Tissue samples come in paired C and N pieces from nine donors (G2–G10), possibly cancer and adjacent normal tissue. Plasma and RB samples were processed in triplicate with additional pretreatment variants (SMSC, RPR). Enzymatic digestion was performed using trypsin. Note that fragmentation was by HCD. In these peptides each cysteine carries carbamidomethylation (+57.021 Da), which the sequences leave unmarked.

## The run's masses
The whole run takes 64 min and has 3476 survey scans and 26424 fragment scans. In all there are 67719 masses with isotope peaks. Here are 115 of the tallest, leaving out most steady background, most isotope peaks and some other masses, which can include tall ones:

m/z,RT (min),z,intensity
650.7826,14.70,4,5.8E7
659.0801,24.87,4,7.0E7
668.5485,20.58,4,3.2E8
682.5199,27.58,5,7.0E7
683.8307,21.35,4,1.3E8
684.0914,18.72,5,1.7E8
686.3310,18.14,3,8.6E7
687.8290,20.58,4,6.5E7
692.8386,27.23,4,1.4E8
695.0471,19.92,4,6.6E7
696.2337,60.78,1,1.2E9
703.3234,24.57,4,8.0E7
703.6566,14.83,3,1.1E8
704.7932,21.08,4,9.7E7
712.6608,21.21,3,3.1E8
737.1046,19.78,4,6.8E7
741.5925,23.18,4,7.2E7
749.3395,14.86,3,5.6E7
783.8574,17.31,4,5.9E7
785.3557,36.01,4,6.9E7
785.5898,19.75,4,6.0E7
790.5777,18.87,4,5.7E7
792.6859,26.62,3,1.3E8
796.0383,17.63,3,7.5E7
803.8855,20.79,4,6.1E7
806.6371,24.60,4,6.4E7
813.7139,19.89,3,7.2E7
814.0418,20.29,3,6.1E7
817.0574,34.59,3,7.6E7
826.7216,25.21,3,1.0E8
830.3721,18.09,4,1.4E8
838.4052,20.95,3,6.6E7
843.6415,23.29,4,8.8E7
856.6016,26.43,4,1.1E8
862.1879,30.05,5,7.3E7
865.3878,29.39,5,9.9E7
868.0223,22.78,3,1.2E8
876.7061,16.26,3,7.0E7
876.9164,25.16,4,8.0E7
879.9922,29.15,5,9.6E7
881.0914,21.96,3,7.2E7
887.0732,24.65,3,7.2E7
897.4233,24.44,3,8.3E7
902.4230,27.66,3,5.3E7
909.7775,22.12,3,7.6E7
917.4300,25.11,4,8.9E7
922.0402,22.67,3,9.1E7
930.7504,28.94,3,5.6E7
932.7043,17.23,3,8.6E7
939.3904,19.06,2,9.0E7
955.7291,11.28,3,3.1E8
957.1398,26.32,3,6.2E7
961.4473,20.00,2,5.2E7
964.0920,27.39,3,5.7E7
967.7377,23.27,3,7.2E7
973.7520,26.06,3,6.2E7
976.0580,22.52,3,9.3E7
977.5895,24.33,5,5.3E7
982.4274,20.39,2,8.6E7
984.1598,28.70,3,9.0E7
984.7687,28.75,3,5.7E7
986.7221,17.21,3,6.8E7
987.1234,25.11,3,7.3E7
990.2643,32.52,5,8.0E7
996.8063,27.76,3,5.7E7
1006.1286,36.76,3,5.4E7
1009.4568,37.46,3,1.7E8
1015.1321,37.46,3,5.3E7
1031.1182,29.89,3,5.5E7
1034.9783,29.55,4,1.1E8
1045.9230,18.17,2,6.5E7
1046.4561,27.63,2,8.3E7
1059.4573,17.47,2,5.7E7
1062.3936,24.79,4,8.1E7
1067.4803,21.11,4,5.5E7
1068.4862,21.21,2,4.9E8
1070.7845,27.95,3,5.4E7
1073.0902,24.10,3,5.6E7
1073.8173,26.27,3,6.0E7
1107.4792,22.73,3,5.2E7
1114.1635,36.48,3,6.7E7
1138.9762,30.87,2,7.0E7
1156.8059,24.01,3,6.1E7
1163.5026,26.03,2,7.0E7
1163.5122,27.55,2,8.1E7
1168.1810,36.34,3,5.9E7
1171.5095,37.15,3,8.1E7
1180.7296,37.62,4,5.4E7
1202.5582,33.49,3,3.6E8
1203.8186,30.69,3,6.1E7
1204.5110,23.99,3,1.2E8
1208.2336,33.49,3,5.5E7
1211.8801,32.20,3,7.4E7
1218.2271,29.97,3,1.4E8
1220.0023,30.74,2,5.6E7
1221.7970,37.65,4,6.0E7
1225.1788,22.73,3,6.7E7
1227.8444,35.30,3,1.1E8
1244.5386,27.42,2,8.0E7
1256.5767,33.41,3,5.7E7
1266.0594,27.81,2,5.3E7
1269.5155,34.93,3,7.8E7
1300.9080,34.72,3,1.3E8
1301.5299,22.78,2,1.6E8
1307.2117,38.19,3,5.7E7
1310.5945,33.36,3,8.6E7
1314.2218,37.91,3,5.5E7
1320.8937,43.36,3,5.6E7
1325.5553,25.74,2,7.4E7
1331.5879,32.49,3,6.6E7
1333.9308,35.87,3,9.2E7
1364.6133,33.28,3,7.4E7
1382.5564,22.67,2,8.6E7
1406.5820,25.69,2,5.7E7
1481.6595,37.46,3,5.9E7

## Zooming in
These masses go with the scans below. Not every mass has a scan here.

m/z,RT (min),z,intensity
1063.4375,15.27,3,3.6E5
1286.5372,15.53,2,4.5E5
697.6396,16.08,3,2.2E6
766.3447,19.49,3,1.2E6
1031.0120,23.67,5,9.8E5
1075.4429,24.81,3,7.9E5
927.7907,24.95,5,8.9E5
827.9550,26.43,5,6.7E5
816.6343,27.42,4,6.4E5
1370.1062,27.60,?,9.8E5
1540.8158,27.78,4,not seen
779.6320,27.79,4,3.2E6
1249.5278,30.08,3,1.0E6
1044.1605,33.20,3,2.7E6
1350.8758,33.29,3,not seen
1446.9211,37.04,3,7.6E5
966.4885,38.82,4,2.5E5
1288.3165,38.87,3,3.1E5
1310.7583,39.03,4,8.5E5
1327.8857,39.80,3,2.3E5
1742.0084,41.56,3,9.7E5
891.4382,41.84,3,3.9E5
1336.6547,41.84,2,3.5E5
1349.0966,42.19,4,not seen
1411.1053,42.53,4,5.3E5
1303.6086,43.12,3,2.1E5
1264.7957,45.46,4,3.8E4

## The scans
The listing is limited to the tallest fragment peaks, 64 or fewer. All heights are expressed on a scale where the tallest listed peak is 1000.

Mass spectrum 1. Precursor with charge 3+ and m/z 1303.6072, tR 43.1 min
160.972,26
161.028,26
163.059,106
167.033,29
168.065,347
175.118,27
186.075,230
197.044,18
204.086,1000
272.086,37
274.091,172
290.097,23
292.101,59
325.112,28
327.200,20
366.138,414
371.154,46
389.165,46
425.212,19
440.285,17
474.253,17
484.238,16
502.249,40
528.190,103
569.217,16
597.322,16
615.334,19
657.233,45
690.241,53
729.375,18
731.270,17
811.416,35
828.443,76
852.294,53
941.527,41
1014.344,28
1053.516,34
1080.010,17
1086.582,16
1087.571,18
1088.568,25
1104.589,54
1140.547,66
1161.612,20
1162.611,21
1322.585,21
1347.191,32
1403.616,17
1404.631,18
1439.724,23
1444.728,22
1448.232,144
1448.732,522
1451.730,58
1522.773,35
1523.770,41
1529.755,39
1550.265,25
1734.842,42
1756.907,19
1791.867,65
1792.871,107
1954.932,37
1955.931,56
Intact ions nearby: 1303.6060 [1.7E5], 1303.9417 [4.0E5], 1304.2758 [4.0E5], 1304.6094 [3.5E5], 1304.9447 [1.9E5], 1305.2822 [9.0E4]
Candidate sequences: none found

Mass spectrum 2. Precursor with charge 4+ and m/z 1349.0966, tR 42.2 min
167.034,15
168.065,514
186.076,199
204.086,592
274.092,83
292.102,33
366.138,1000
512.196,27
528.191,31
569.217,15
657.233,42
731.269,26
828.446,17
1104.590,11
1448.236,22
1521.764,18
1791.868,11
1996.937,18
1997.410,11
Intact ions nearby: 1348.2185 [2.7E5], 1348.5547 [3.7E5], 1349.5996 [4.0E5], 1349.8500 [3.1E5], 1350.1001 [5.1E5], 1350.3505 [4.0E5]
Candidate sequences: not identified

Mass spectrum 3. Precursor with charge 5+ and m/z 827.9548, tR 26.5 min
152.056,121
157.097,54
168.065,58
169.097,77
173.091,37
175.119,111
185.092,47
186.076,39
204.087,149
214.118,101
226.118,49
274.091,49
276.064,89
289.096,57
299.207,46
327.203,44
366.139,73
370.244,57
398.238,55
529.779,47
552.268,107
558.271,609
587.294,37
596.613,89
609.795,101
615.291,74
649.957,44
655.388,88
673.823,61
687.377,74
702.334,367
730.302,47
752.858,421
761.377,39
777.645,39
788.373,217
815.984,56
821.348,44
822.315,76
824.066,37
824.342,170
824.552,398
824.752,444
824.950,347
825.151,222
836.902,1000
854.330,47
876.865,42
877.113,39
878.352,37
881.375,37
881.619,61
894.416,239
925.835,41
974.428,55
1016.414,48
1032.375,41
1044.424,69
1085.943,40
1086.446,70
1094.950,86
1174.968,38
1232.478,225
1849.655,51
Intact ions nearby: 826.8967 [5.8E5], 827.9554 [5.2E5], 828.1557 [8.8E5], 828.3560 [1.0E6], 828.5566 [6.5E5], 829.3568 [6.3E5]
Candidate sequences:
- GVGLAGCPSACQCNPHGSYGGTCDPATGQCSCRPGVGGLR: probable
Marked peaks: 157.097 = b2 | 169.097 = int PA | 173.091 = int AT | 175.119 = y1 | 185.092 = int PS | 214.118 = b3 | 276.064 = int CD | 289.096 = int CQ | 299.207 = a4 | 327.203 = b4 | 370.244 = a5 | 398.238 = b5 | 529.779 = y10^2+ | 558.271 = y16^3+ | 587.294 = a7 | 596.613 = y17^3+ | 609.795 = y11^2+ | 615.291 = b7 | 649.957 = y18^3+ | 655.388 = y7 | 673.823 = y12^2+ | 702.334 = y13^2+ | 752.858 = y14^2+ | 788.373 = y15^2+ | 824.552 = prec-NH3^5+ | 824.752 = prec-NH3^5+ isotope | 824.950 = prec-NH3^5+ 2nd isotope | 825.151 = prec-NH3^5+ 3rd isotope | 836.902 = y16^2+ | 894.416 = y17^2+ | 974.428 = y18^2+ | 1044.424 = b21^2+ | 1085.943 = b22-H2O^2+ | 1086.446 = b22-NH3^2+ | 1094.950 = b22^2+ | 1174.968 = b23^2+ | 1232.478 = b24^2+

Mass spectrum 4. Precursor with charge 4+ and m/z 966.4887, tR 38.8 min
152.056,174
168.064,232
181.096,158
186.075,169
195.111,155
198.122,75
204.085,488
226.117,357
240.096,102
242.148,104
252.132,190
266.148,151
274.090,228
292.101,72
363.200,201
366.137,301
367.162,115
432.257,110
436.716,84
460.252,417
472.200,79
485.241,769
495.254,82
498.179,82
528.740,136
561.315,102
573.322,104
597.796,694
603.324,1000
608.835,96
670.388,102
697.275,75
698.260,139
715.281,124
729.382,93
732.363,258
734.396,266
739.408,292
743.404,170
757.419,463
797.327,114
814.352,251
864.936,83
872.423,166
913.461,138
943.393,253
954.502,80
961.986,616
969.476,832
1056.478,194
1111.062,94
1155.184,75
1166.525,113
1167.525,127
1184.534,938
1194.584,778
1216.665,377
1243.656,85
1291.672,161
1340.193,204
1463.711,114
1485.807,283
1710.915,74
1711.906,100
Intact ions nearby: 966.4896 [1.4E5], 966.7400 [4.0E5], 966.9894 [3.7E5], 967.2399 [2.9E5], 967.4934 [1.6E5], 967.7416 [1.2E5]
Candidate sequences:
- QQEEEAVELQPPPPAPLSPPPPAPTAPQPPGDPLMSR: probable
Marked peaks: 195.111 = int PP | 198.122 = int QP-CO | 226.117 = int QP | 240.096 = b2-NH3 | 242.148 = int LQ | 252.132 = int PPG | 266.148 = int PPA | 363.200 = int PPPA | 367.162 = int PPGD | 436.716 = y8^2+ | 460.252 = int PPPPA | 485.241 = y9^2+ | 495.254 = int PTAPQ | 498.179 = b4-NH3 | 597.796 = y11^2+ | 603.324 = y5 | 697.275 = b6-H2O | 698.260 = b6-NH3 | 715.281 = b6 | 732.363 = y14^2+ | 797.327 = b7-NH3 | 814.352 = b7 | 864.936 = y17^2+ | 872.423 = y8 | 913.461 = y18^2+ | 943.393 = b8 | 961.986 = y19^2+ | 969.476 = y9 | 1056.478 = b9 | 1166.525 = b10-H2O | 1167.525 = b10-H2O isotope | 1184.534 = b10 | 1194.584 = y11 | 1291.672 = y26^2+ | 1340.193 = y27^2+ | 1463.711 = y14

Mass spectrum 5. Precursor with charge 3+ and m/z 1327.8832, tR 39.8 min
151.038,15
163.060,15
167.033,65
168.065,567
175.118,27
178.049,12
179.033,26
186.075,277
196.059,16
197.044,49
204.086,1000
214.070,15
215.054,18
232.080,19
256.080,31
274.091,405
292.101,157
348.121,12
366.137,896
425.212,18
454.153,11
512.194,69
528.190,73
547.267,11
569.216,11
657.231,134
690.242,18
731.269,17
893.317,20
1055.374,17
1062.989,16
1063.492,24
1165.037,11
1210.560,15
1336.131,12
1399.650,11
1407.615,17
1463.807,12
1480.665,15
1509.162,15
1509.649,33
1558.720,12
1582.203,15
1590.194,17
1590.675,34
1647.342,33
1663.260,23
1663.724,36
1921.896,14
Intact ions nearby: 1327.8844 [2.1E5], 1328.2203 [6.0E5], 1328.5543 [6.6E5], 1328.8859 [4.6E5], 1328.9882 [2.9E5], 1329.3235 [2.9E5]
Candidate sequences:
- DYSLTFGAIN(+2059.73)QTWSYR: probable
Marked peaks: 168.065 = HexNAc-2H2O | 175.118 = y1 | 186.075 = HexNAc-H2O | 204.086 = HexNAc | 274.091 = NeuAc-H2O | 292.101 = NeuAc | 348.121 = b3-H2O | 366.137 = HexHexNAc | 425.212 = y3 | 512.194 = HexHexNAcFuc | 528.190 = Hex2HexNAc | 657.231 = HexHexNAcNeuAc | 1062.989 = Y1^2+ | 1063.492 = Y1^2+ isotope | 1210.560 = b11 | 1407.615 = Y5^2+ | 1480.665 = b13-NH3 | 1921.896 = Y0

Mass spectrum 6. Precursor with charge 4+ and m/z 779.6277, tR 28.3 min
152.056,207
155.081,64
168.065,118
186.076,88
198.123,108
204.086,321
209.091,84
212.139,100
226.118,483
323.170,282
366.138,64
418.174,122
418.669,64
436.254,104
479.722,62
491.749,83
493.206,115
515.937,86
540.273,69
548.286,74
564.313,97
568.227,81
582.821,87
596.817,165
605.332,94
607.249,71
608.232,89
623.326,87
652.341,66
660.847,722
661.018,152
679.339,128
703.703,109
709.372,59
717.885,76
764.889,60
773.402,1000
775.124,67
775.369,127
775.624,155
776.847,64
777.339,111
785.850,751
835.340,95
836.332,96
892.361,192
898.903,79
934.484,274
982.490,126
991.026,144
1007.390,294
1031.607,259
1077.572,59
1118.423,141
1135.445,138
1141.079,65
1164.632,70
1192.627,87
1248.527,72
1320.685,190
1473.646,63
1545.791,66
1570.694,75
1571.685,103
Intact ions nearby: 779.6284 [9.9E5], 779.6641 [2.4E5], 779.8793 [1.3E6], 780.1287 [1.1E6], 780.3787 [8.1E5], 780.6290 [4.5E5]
Candidate sequences:
- DKVERPEAGPLQPQPPQIQN(+0.98)GPMNGCEK: secure
Marked peaks: 155.081 = int GP | 226.118 = b2-H2O | 323.170 = int PQP | 418.174 = y7^2+ | 436.254 = int PLQP | 491.749 = b9^2+ | 493.206 = y4 | 515.937 = b14^3+ | 540.273 = b10^2+ | 548.286 = b15^3+ | 564.313 = int PLQPQ | 568.227 = y10^2+ | 596.817 = b11^2+ | 607.249 = y5 | 623.326 = b17^3+ | 660.847 = b12^2+ | 661.018 = b18^3+ | 679.339 = int PPQIQN(+0.98) | 703.703 = b19^3+ | 709.372 = b13^2+ | 764.889 = b14-NH3^2+ | 773.402 = b14^2+ | 775.124 = prec-H2O^4+ | 775.369 = prec-NH3^4+ | 775.624 = prec-NH3^4+ isotope | 776.847 = y14-H2O^2+ | 777.339 = y14-NH3^2+ | 785.850 = y14^2+ | 835.340 = y7 | 892.361 = y8 | 934.484 = b17^2+ | 982.490 = b9 | 991.026 = b18^2+ | 1007.390 = y9 | 1118.423 = y10-NH3 | 1135.445 = y10 | 1141.079 = b21^2+ | 1164.632 = a11 | 1192.627 = b11 | 1248.527 = y11 | 1320.685 = b12 | 1473.646 = y13 | 1545.791 = b14 | 1570.694 = y14 | 1571.685 = y14 isotope

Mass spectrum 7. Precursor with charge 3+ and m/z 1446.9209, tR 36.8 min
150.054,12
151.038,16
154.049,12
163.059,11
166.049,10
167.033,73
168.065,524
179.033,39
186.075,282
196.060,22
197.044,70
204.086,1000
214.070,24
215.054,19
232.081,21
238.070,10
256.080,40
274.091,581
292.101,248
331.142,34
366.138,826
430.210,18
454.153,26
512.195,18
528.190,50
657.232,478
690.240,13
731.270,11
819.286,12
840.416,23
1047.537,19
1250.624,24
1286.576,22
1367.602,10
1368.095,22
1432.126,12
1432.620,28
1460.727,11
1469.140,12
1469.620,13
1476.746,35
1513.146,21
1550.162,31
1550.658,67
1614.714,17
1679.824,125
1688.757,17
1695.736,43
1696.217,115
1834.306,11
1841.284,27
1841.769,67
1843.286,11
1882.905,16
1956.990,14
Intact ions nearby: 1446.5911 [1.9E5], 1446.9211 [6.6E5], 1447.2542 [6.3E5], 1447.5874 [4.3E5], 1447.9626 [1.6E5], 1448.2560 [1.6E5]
Candidate sequences: no peptide assigned

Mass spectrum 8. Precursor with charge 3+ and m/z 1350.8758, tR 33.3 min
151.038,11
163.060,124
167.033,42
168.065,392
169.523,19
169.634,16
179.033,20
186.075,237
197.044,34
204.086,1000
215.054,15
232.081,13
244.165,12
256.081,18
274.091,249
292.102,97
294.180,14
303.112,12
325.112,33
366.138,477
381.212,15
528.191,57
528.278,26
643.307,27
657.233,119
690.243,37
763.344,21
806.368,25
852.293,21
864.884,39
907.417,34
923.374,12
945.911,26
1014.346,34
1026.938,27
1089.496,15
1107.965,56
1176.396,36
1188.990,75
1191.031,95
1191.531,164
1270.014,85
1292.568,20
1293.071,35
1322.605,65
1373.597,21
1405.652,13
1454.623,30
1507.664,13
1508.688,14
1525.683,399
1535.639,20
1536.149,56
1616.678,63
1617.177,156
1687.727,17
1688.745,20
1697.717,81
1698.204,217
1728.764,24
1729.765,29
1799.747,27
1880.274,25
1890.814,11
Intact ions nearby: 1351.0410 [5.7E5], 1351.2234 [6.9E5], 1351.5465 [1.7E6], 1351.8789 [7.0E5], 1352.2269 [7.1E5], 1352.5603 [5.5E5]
Candidate sequences: unknown

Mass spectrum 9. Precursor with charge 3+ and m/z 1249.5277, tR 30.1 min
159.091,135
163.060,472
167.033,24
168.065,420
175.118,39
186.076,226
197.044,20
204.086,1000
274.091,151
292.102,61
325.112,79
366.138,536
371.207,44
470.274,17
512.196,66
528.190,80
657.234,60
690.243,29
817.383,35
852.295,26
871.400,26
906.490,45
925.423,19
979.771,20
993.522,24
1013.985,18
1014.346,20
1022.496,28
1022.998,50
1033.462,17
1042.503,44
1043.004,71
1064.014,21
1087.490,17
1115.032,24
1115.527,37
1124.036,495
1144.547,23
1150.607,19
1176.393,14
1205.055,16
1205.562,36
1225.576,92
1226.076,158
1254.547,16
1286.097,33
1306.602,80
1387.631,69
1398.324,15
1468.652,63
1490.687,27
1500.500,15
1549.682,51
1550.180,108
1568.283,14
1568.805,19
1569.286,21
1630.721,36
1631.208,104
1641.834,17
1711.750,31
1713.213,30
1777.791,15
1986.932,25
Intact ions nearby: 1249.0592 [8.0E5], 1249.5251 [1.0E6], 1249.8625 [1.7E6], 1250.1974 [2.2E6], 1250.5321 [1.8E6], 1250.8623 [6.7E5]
Candidate sequences: no confident match

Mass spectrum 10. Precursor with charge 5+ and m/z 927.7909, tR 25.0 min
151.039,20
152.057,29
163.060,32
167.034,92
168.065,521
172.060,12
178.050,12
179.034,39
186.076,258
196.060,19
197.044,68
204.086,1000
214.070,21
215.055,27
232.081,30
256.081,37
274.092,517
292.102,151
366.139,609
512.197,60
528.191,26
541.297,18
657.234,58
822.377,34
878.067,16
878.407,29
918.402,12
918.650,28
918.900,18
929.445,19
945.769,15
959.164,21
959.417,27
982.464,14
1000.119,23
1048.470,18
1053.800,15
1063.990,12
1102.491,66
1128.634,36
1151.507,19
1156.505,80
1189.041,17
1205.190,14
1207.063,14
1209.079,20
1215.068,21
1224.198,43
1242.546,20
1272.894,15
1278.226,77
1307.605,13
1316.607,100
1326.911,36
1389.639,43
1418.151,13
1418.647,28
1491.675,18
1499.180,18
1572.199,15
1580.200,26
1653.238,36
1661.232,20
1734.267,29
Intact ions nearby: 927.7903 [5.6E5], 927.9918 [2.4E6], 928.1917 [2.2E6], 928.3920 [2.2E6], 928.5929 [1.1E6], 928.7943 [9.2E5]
Candidate sequences: none found

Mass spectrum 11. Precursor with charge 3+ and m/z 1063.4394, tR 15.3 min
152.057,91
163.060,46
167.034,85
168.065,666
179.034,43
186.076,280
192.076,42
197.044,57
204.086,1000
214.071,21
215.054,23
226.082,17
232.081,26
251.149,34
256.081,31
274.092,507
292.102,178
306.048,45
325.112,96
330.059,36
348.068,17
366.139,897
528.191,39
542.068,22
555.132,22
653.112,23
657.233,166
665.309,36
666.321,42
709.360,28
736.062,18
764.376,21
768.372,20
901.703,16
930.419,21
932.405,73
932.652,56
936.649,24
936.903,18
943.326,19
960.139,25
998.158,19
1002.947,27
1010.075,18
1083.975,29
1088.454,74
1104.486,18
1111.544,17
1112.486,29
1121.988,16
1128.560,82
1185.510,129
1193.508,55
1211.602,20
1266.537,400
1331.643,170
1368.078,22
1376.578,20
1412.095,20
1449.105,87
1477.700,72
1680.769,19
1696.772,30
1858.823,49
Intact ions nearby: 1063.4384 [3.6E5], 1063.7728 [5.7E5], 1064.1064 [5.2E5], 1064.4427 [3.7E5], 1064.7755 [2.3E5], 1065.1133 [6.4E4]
Candidate sequences:
- IHN(+2059.73)VTASDSGK: probable
Marked peaks: 168.065 = HexNAc-2H2O | 186.076 = HexNAc-H2O | 204.086 = HexNAc | 251.149 = b2 | 274.092 = NeuAc-H2O | 292.102 = NeuAc | 366.139 = HexHexNAc | 528.191 = Hex2HexNAc | 657.233 = HexHexNAcNeuAc | 665.309 = y7 | 666.321 = Y1^2+ | 764.376 = y8 | 1128.560 = Y0 | 1331.643 = Y1 | 1477.700 = Y1+Fuc | 1680.769 = Y2+Fuc | 1696.772 = Y3 | 1858.823 = Y4

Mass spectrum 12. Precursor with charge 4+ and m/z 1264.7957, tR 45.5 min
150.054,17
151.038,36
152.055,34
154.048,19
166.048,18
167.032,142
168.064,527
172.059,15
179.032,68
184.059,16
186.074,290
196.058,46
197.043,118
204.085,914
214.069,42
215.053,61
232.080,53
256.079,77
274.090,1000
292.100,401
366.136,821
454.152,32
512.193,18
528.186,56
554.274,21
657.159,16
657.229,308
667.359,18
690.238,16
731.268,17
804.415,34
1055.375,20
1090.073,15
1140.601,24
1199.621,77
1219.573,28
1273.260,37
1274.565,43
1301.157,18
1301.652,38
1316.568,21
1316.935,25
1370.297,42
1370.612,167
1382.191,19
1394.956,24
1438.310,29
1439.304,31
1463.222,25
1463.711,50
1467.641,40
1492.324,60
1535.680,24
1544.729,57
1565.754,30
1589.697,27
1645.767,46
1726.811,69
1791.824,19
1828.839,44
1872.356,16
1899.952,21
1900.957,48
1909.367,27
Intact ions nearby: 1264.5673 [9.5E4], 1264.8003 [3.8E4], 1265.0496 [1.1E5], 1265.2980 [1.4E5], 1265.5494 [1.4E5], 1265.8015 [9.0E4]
Candidate sequences: no confident match

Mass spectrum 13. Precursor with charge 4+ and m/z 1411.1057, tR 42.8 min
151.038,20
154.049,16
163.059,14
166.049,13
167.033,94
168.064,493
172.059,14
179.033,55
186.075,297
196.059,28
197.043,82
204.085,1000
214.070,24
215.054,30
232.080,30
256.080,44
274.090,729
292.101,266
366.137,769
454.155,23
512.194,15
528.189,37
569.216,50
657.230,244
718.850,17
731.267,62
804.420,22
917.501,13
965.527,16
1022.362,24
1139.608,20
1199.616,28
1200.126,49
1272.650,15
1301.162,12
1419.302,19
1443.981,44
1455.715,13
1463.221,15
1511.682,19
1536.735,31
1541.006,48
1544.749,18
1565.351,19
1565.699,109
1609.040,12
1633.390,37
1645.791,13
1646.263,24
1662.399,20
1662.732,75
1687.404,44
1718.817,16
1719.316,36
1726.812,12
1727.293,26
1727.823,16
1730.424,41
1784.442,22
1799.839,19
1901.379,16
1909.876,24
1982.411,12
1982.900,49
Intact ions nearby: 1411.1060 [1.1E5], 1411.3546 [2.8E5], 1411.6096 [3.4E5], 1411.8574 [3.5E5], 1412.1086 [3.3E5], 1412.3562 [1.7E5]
Candidate sequences: no reliable match

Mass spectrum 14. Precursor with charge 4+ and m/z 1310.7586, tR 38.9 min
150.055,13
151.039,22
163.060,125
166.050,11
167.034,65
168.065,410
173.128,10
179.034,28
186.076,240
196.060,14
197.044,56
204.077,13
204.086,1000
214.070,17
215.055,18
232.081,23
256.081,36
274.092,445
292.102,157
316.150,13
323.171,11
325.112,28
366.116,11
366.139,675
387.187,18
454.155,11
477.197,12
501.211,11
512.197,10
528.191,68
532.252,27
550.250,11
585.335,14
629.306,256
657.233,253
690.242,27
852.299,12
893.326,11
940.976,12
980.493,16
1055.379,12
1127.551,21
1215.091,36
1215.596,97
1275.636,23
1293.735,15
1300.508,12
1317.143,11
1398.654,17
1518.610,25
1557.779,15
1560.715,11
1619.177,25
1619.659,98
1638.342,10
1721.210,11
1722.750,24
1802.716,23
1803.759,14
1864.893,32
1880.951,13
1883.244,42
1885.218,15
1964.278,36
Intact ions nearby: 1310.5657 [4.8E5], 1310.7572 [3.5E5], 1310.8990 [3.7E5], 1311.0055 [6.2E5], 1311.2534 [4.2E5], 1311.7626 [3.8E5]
Candidate sequences: no confident match

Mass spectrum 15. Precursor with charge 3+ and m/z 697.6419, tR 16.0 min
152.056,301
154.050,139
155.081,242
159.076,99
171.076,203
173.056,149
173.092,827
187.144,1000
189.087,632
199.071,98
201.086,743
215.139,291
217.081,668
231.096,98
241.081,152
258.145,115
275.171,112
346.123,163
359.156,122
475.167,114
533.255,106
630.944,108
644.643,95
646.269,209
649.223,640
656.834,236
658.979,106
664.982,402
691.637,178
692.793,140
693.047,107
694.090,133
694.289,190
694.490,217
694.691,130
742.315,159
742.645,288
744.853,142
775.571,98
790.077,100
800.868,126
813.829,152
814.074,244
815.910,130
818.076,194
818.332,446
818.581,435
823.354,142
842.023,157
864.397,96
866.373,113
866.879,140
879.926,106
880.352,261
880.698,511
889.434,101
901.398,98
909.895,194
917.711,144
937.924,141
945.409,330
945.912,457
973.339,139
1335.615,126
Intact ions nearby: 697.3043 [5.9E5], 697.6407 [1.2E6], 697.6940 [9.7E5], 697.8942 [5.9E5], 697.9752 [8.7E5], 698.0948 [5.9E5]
Candidate sequences: no confident match

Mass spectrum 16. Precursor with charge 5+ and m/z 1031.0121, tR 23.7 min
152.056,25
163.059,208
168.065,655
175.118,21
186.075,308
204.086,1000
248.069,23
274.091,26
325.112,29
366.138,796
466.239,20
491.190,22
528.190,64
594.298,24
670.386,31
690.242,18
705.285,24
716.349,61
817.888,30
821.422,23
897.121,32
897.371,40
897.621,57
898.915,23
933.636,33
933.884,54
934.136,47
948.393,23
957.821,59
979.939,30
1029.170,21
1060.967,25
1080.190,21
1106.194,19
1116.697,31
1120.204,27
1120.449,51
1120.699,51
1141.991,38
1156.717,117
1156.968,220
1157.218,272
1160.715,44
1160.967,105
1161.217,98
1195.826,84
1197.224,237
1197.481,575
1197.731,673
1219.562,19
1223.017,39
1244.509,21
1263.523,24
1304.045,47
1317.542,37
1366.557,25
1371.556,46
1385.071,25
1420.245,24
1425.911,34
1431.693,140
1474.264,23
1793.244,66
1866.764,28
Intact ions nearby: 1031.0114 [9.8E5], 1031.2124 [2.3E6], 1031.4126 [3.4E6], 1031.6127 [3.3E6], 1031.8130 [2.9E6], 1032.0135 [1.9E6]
Candidate sequences:
- SCKDVDECALGTHN(+1768.64)CSEAETCHNIQGSFR: probable
Marked peaks: 168.065 = HexNAc-2H2O | 175.118 = y1 | 186.075 = HexNAc-H2O | 204.086 = HexNAc | 248.069 = b2 | 366.138 = HexHexNAc | 466.239 = y4 | 491.190 = b4 | 528.190 = Hex2HexNAc | 594.298 = y5 | 705.285 = b6 | 821.422 = y7 | 897.121 = Y1^4+ | 897.371 = Y1^4+ isotope | 897.621 = Y1^4+ 2nd isotope | 933.636 = Y1+Fuc^4+ | 933.884 = Y1+Fuc^4+ isotope | 934.136 = Y1+Fuc^4+ 2nd isotope | 1195.826 = Y1^3+ | 1219.562 = y10 | 1244.509 = Y1+Fuc^3+ | 1263.523 = Y2^3+ | 1317.542 = Y3^3+ | 1371.556 = Y4^3+ | 1793.244 = Y1^2+

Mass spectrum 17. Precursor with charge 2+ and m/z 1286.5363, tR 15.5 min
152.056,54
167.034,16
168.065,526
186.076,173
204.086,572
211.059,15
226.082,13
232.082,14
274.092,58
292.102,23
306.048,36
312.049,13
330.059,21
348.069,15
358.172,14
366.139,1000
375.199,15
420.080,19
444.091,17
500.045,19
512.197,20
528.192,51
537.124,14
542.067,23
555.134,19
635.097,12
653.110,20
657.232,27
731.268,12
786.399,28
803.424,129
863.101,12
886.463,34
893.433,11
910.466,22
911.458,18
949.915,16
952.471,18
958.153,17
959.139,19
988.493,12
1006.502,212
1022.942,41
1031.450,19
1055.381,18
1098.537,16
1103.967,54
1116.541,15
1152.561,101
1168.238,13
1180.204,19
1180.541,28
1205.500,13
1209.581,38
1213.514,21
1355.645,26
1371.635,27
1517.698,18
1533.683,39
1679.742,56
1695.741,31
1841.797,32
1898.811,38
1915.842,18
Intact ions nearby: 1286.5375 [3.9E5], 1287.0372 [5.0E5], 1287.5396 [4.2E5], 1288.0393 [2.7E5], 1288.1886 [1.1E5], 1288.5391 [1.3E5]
Candidate sequences: unknown

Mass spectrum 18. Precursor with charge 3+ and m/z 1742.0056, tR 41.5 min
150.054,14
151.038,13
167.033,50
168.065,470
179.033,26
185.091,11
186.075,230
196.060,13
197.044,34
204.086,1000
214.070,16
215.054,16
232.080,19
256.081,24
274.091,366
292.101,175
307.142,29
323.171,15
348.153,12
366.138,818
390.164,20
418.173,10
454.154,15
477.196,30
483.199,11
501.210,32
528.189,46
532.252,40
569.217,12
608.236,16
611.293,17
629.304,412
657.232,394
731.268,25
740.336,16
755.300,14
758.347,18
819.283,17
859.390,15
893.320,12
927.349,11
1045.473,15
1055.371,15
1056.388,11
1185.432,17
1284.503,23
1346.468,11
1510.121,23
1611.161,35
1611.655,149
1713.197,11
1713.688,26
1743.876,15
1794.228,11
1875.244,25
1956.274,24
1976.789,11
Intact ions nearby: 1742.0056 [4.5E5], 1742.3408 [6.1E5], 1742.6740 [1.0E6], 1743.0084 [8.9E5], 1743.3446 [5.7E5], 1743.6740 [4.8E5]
Candidate sequences: no confident match

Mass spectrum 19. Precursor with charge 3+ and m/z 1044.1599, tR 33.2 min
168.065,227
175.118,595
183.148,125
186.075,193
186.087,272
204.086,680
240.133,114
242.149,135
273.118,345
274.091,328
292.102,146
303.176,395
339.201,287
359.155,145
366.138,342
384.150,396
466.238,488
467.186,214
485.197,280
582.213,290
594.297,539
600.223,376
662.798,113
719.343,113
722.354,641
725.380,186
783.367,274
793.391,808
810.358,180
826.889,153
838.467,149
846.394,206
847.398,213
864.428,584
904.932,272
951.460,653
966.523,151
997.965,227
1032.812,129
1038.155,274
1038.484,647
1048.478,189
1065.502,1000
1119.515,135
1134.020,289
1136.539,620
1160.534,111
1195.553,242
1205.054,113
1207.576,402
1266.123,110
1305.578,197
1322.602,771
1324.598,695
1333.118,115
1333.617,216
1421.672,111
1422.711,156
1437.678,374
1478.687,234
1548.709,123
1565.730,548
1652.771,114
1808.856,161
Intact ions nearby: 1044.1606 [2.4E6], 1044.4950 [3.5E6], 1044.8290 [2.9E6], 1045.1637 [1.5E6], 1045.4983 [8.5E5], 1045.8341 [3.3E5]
Candidate sequences:
- (-17.03)-QSGQTDPLQKEELQSGVDAANSAAQQYQR: secure
Marked peaks: 175.118 = y1 | 186.087 = int GQ | 242.149 = int LQ | 273.118 = int SGQ | 303.176 = y2 | 339.201 = int PLQ | 359.155 = int SGVD | 366.138 = b4-H2O | 384.150 = b4 | 466.238 = y3 | 467.186 = b5-H2O | 485.197 = b5 | 582.213 = b6-H2O | 594.297 = y4 | 600.223 = b6 | 662.798 = b12^2+ | 719.343 = b13^2+ | 722.354 = y5 | 725.380 = int PLQKEE | 783.367 = b14^2+ | 793.391 = y6 | 810.358 = b8 | 826.889 = b15^2+ | 846.394 = b16-H2O^2+ | 847.398 = y16^2+ | 864.428 = y7 | 904.932 = b17^2+ | 951.460 = y8 | 997.965 = b19^2+ | 1038.155 = prec-H2O^3+ | 1038.484 = prec-NH3^3+ | 1048.478 = y9-NH3 | 1065.502 = y9 | 1119.515 = y10-NH3 | 1134.020 = b22^2+ | 1136.539 = y10 | 1160.534 = b23-H2O^2+ | 1195.553 = b11 | 1205.054 = b24^2+ | 1207.576 = y11 | 1266.123 = y23^2+ | 1305.578 = y12-NH3 | 1322.602 = y12 | 1324.598 = b12 | 1333.118 = b26^2+ | 1333.617 = b26^2+ isotope | 1421.672 = y13 | 1437.678 = b13 | 1478.687 = y14 | 1548.709 = b14-NH3 | 1565.730 = b14 | 1652.771 = b15 | 1808.856 = b17

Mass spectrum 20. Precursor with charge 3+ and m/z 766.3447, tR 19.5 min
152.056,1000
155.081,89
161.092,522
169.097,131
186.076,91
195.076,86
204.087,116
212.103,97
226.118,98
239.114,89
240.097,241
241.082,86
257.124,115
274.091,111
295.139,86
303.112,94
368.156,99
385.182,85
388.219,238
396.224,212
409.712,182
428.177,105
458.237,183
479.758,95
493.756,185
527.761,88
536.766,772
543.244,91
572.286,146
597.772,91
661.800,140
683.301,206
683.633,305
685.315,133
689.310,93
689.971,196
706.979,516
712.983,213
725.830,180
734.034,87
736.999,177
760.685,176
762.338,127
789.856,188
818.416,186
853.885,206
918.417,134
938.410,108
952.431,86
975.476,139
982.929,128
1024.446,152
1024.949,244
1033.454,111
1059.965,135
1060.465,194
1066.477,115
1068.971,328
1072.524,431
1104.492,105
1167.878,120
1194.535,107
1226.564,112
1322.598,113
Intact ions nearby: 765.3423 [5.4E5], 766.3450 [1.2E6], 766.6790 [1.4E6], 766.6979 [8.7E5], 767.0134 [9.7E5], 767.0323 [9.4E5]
Candidate sequences:
- AACEQLHQQQQQQQEETAAA: secure
Marked peaks: 161.092 = y2 | 303.112 = b3 | 385.182 = int QQQ | 597.772 = b10^2+ | 661.800 = b11^2+ | 725.830 = b12^2+ | 789.856 = b13^2+ | 853.885 = b14^2+ | 918.417 = b15^2+ | 938.410 = b8 | 982.929 = b16^2+ | 1024.446 = b17-H2O^2+ | 1024.949 = b17-NH3^2+ | 1033.454 = b17^2+ | 1059.965 = b18-H2O^2+ | 1060.465 = b18-NH3^2+ | 1066.477 = b9 | 1068.971 = b18^2+ | 1104.492 = b19^2+ | 1194.535 = b10 | 1322.598 = b11

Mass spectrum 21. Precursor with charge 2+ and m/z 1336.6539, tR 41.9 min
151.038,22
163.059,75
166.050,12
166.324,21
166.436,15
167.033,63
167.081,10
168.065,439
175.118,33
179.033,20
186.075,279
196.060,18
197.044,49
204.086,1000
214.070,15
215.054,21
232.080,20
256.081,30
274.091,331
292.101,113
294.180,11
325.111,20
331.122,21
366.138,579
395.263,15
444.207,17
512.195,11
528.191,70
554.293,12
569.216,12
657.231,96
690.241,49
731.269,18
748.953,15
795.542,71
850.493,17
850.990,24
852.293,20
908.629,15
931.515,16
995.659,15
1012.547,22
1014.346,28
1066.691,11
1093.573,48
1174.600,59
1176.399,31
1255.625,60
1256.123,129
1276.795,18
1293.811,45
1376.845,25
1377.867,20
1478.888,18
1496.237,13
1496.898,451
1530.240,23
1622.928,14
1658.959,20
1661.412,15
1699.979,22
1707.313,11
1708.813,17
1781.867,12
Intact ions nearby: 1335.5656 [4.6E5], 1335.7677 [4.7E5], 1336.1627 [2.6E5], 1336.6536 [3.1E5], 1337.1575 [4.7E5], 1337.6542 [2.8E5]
Candidate sequences:
- LNASLPALLLIR, glycosylated (about 1378 Da of glycan, composition uncertain): probable
Marked peaks: 168.065 = HexNAc-2H2O | 175.118 = y1 | 186.075 = HexNAc-H2O | 204.086 = HexNAc | 366.138 = HexHexNAc | 395.263 = int LPAL | 528.191 = Hex2HexNAc | 748.953 = Y1^2+ | 795.542 = y7 | 850.493 = Y2^2+ | 850.990 = Y2^2+ isotope | 908.629 = y8 | 931.515 = Y3^2+ | 995.659 = y9 | 1012.547 = Y4^2+ | 1066.691 = y10 | 1093.573 = Y5^2+ | 1293.811 = Y0 | 1496.898 = Y1 | 1699.979 = Y2

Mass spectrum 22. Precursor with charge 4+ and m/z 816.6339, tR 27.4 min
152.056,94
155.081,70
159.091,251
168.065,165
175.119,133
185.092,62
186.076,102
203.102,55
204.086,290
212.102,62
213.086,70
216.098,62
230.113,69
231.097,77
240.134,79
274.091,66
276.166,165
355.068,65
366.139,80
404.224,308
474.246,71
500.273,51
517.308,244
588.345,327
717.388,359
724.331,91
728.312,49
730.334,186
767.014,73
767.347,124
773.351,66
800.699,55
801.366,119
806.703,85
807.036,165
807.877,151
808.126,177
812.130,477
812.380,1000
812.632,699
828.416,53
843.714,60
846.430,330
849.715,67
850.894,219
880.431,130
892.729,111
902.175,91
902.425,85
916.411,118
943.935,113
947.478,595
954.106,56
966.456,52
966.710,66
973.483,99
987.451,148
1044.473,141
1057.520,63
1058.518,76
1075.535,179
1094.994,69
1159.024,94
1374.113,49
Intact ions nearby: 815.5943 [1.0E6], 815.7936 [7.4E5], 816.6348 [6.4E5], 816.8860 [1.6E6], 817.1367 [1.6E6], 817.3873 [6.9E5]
Candidate sequences:
- KEIEESKEPGVEDTEWSNTQTEEAIQTR: secure
Marked peaks: 155.081 = int PG | 159.091 = imm. W | 175.119 = y1 | 203.102 = int TE-CO | 212.102 = int TQ-H2O | 213.086 = int TE-H2O | 216.098 = int NT | 230.113 = int TQ | 231.097 = int TE | 240.134 = b2-H2O | 276.166 = y2 | 404.224 = y3 | 474.246 = y8^2+ | 500.273 = b4 | 517.308 = y4 | 588.345 = y5 | 717.388 = y6 | 730.334 = b19^3+ | 806.703 = b21^3+ | 807.036 = b21^3+ isotope | 812.130 = prec-H2O^4+ | 812.380 = prec-NH3^4+ | 812.632 = prec-NH3^4+ isotope | 828.416 = y7-H2O | 846.430 = y7 | 849.715 = b22^3+ | 850.894 = b15^2+ | 892.729 = b23^3+ | 916.411 = b24^3+ | 943.935 = b16^2+ | 947.478 = y8 | 954.106 = b25^3+ | 973.483 = b8 | 987.451 = b17^2+ | 1044.473 = b18^2+ | 1057.520 = y9-H2O | 1058.518 = y9-NH3 | 1075.535 = y9 | 1094.994 = b19^2+ | 1159.024 = b20^2+ | 1374.113 = b24^2+

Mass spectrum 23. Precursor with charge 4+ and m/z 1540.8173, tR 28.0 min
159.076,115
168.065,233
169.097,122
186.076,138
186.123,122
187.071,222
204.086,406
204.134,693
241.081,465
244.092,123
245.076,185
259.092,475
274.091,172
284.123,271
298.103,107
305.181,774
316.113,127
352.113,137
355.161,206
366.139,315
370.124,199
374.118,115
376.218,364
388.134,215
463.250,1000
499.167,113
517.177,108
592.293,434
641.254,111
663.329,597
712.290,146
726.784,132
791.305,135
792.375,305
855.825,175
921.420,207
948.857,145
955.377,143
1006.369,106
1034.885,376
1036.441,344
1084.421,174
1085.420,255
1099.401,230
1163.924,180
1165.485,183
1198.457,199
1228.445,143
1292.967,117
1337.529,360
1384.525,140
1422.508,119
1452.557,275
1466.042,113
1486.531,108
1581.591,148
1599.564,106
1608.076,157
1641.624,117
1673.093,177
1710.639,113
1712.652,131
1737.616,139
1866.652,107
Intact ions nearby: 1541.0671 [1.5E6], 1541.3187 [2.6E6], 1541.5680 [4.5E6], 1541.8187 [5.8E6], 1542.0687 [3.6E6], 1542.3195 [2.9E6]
Candidate sequences: none found

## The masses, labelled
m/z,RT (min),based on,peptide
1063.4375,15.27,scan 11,IHN(+2059.73)VTASDSGK
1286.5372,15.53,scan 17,unknown
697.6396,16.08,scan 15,unknown
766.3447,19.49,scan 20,AACEQLHQQQQQQQEETAAA
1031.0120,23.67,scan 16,SCKDVDECALGTHN(+1768.64)CSEAETCHNIQGSFR
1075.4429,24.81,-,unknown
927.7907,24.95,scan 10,unknown
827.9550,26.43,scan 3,GVGLAGCPSACQCNPHGSYGGTCDPATGQCSCRPGVGGLR
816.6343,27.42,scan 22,KEIEESKEPGVEDTEWSNTQTEEAIQTR
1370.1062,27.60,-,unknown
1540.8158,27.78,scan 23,unknown
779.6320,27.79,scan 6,DKVERPEAGPLQPQPPQIQN(+0.98)GPMNGCEK
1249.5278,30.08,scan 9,unknown
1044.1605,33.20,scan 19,(-17.03)-QSGQTDPLQKEELQSGVDAANSAAQQYQR
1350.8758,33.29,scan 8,unknown
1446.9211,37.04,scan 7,unknown
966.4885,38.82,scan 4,QQEEEAVELQPPPPAPLSPPPPAPTAPQPPGDPLMSR
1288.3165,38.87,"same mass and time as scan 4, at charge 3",QQEEEAVELQPPPPAPLSPPPPAPTAPQPPGDPLMSR
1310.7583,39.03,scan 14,unknown
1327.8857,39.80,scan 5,DYSLTFGAIN(+2059.73)QTWSYR
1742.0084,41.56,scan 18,unknown
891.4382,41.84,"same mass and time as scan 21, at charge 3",LNASLPALLLIR plus an N-glycan near 1378 Da; its composition is open
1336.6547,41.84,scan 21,"LNASLPALLLIR with an N-glycan of about 1378 Da, composition not settled"
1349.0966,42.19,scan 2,unknown
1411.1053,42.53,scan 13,unknown
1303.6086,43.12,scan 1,unknown
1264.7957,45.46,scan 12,unknown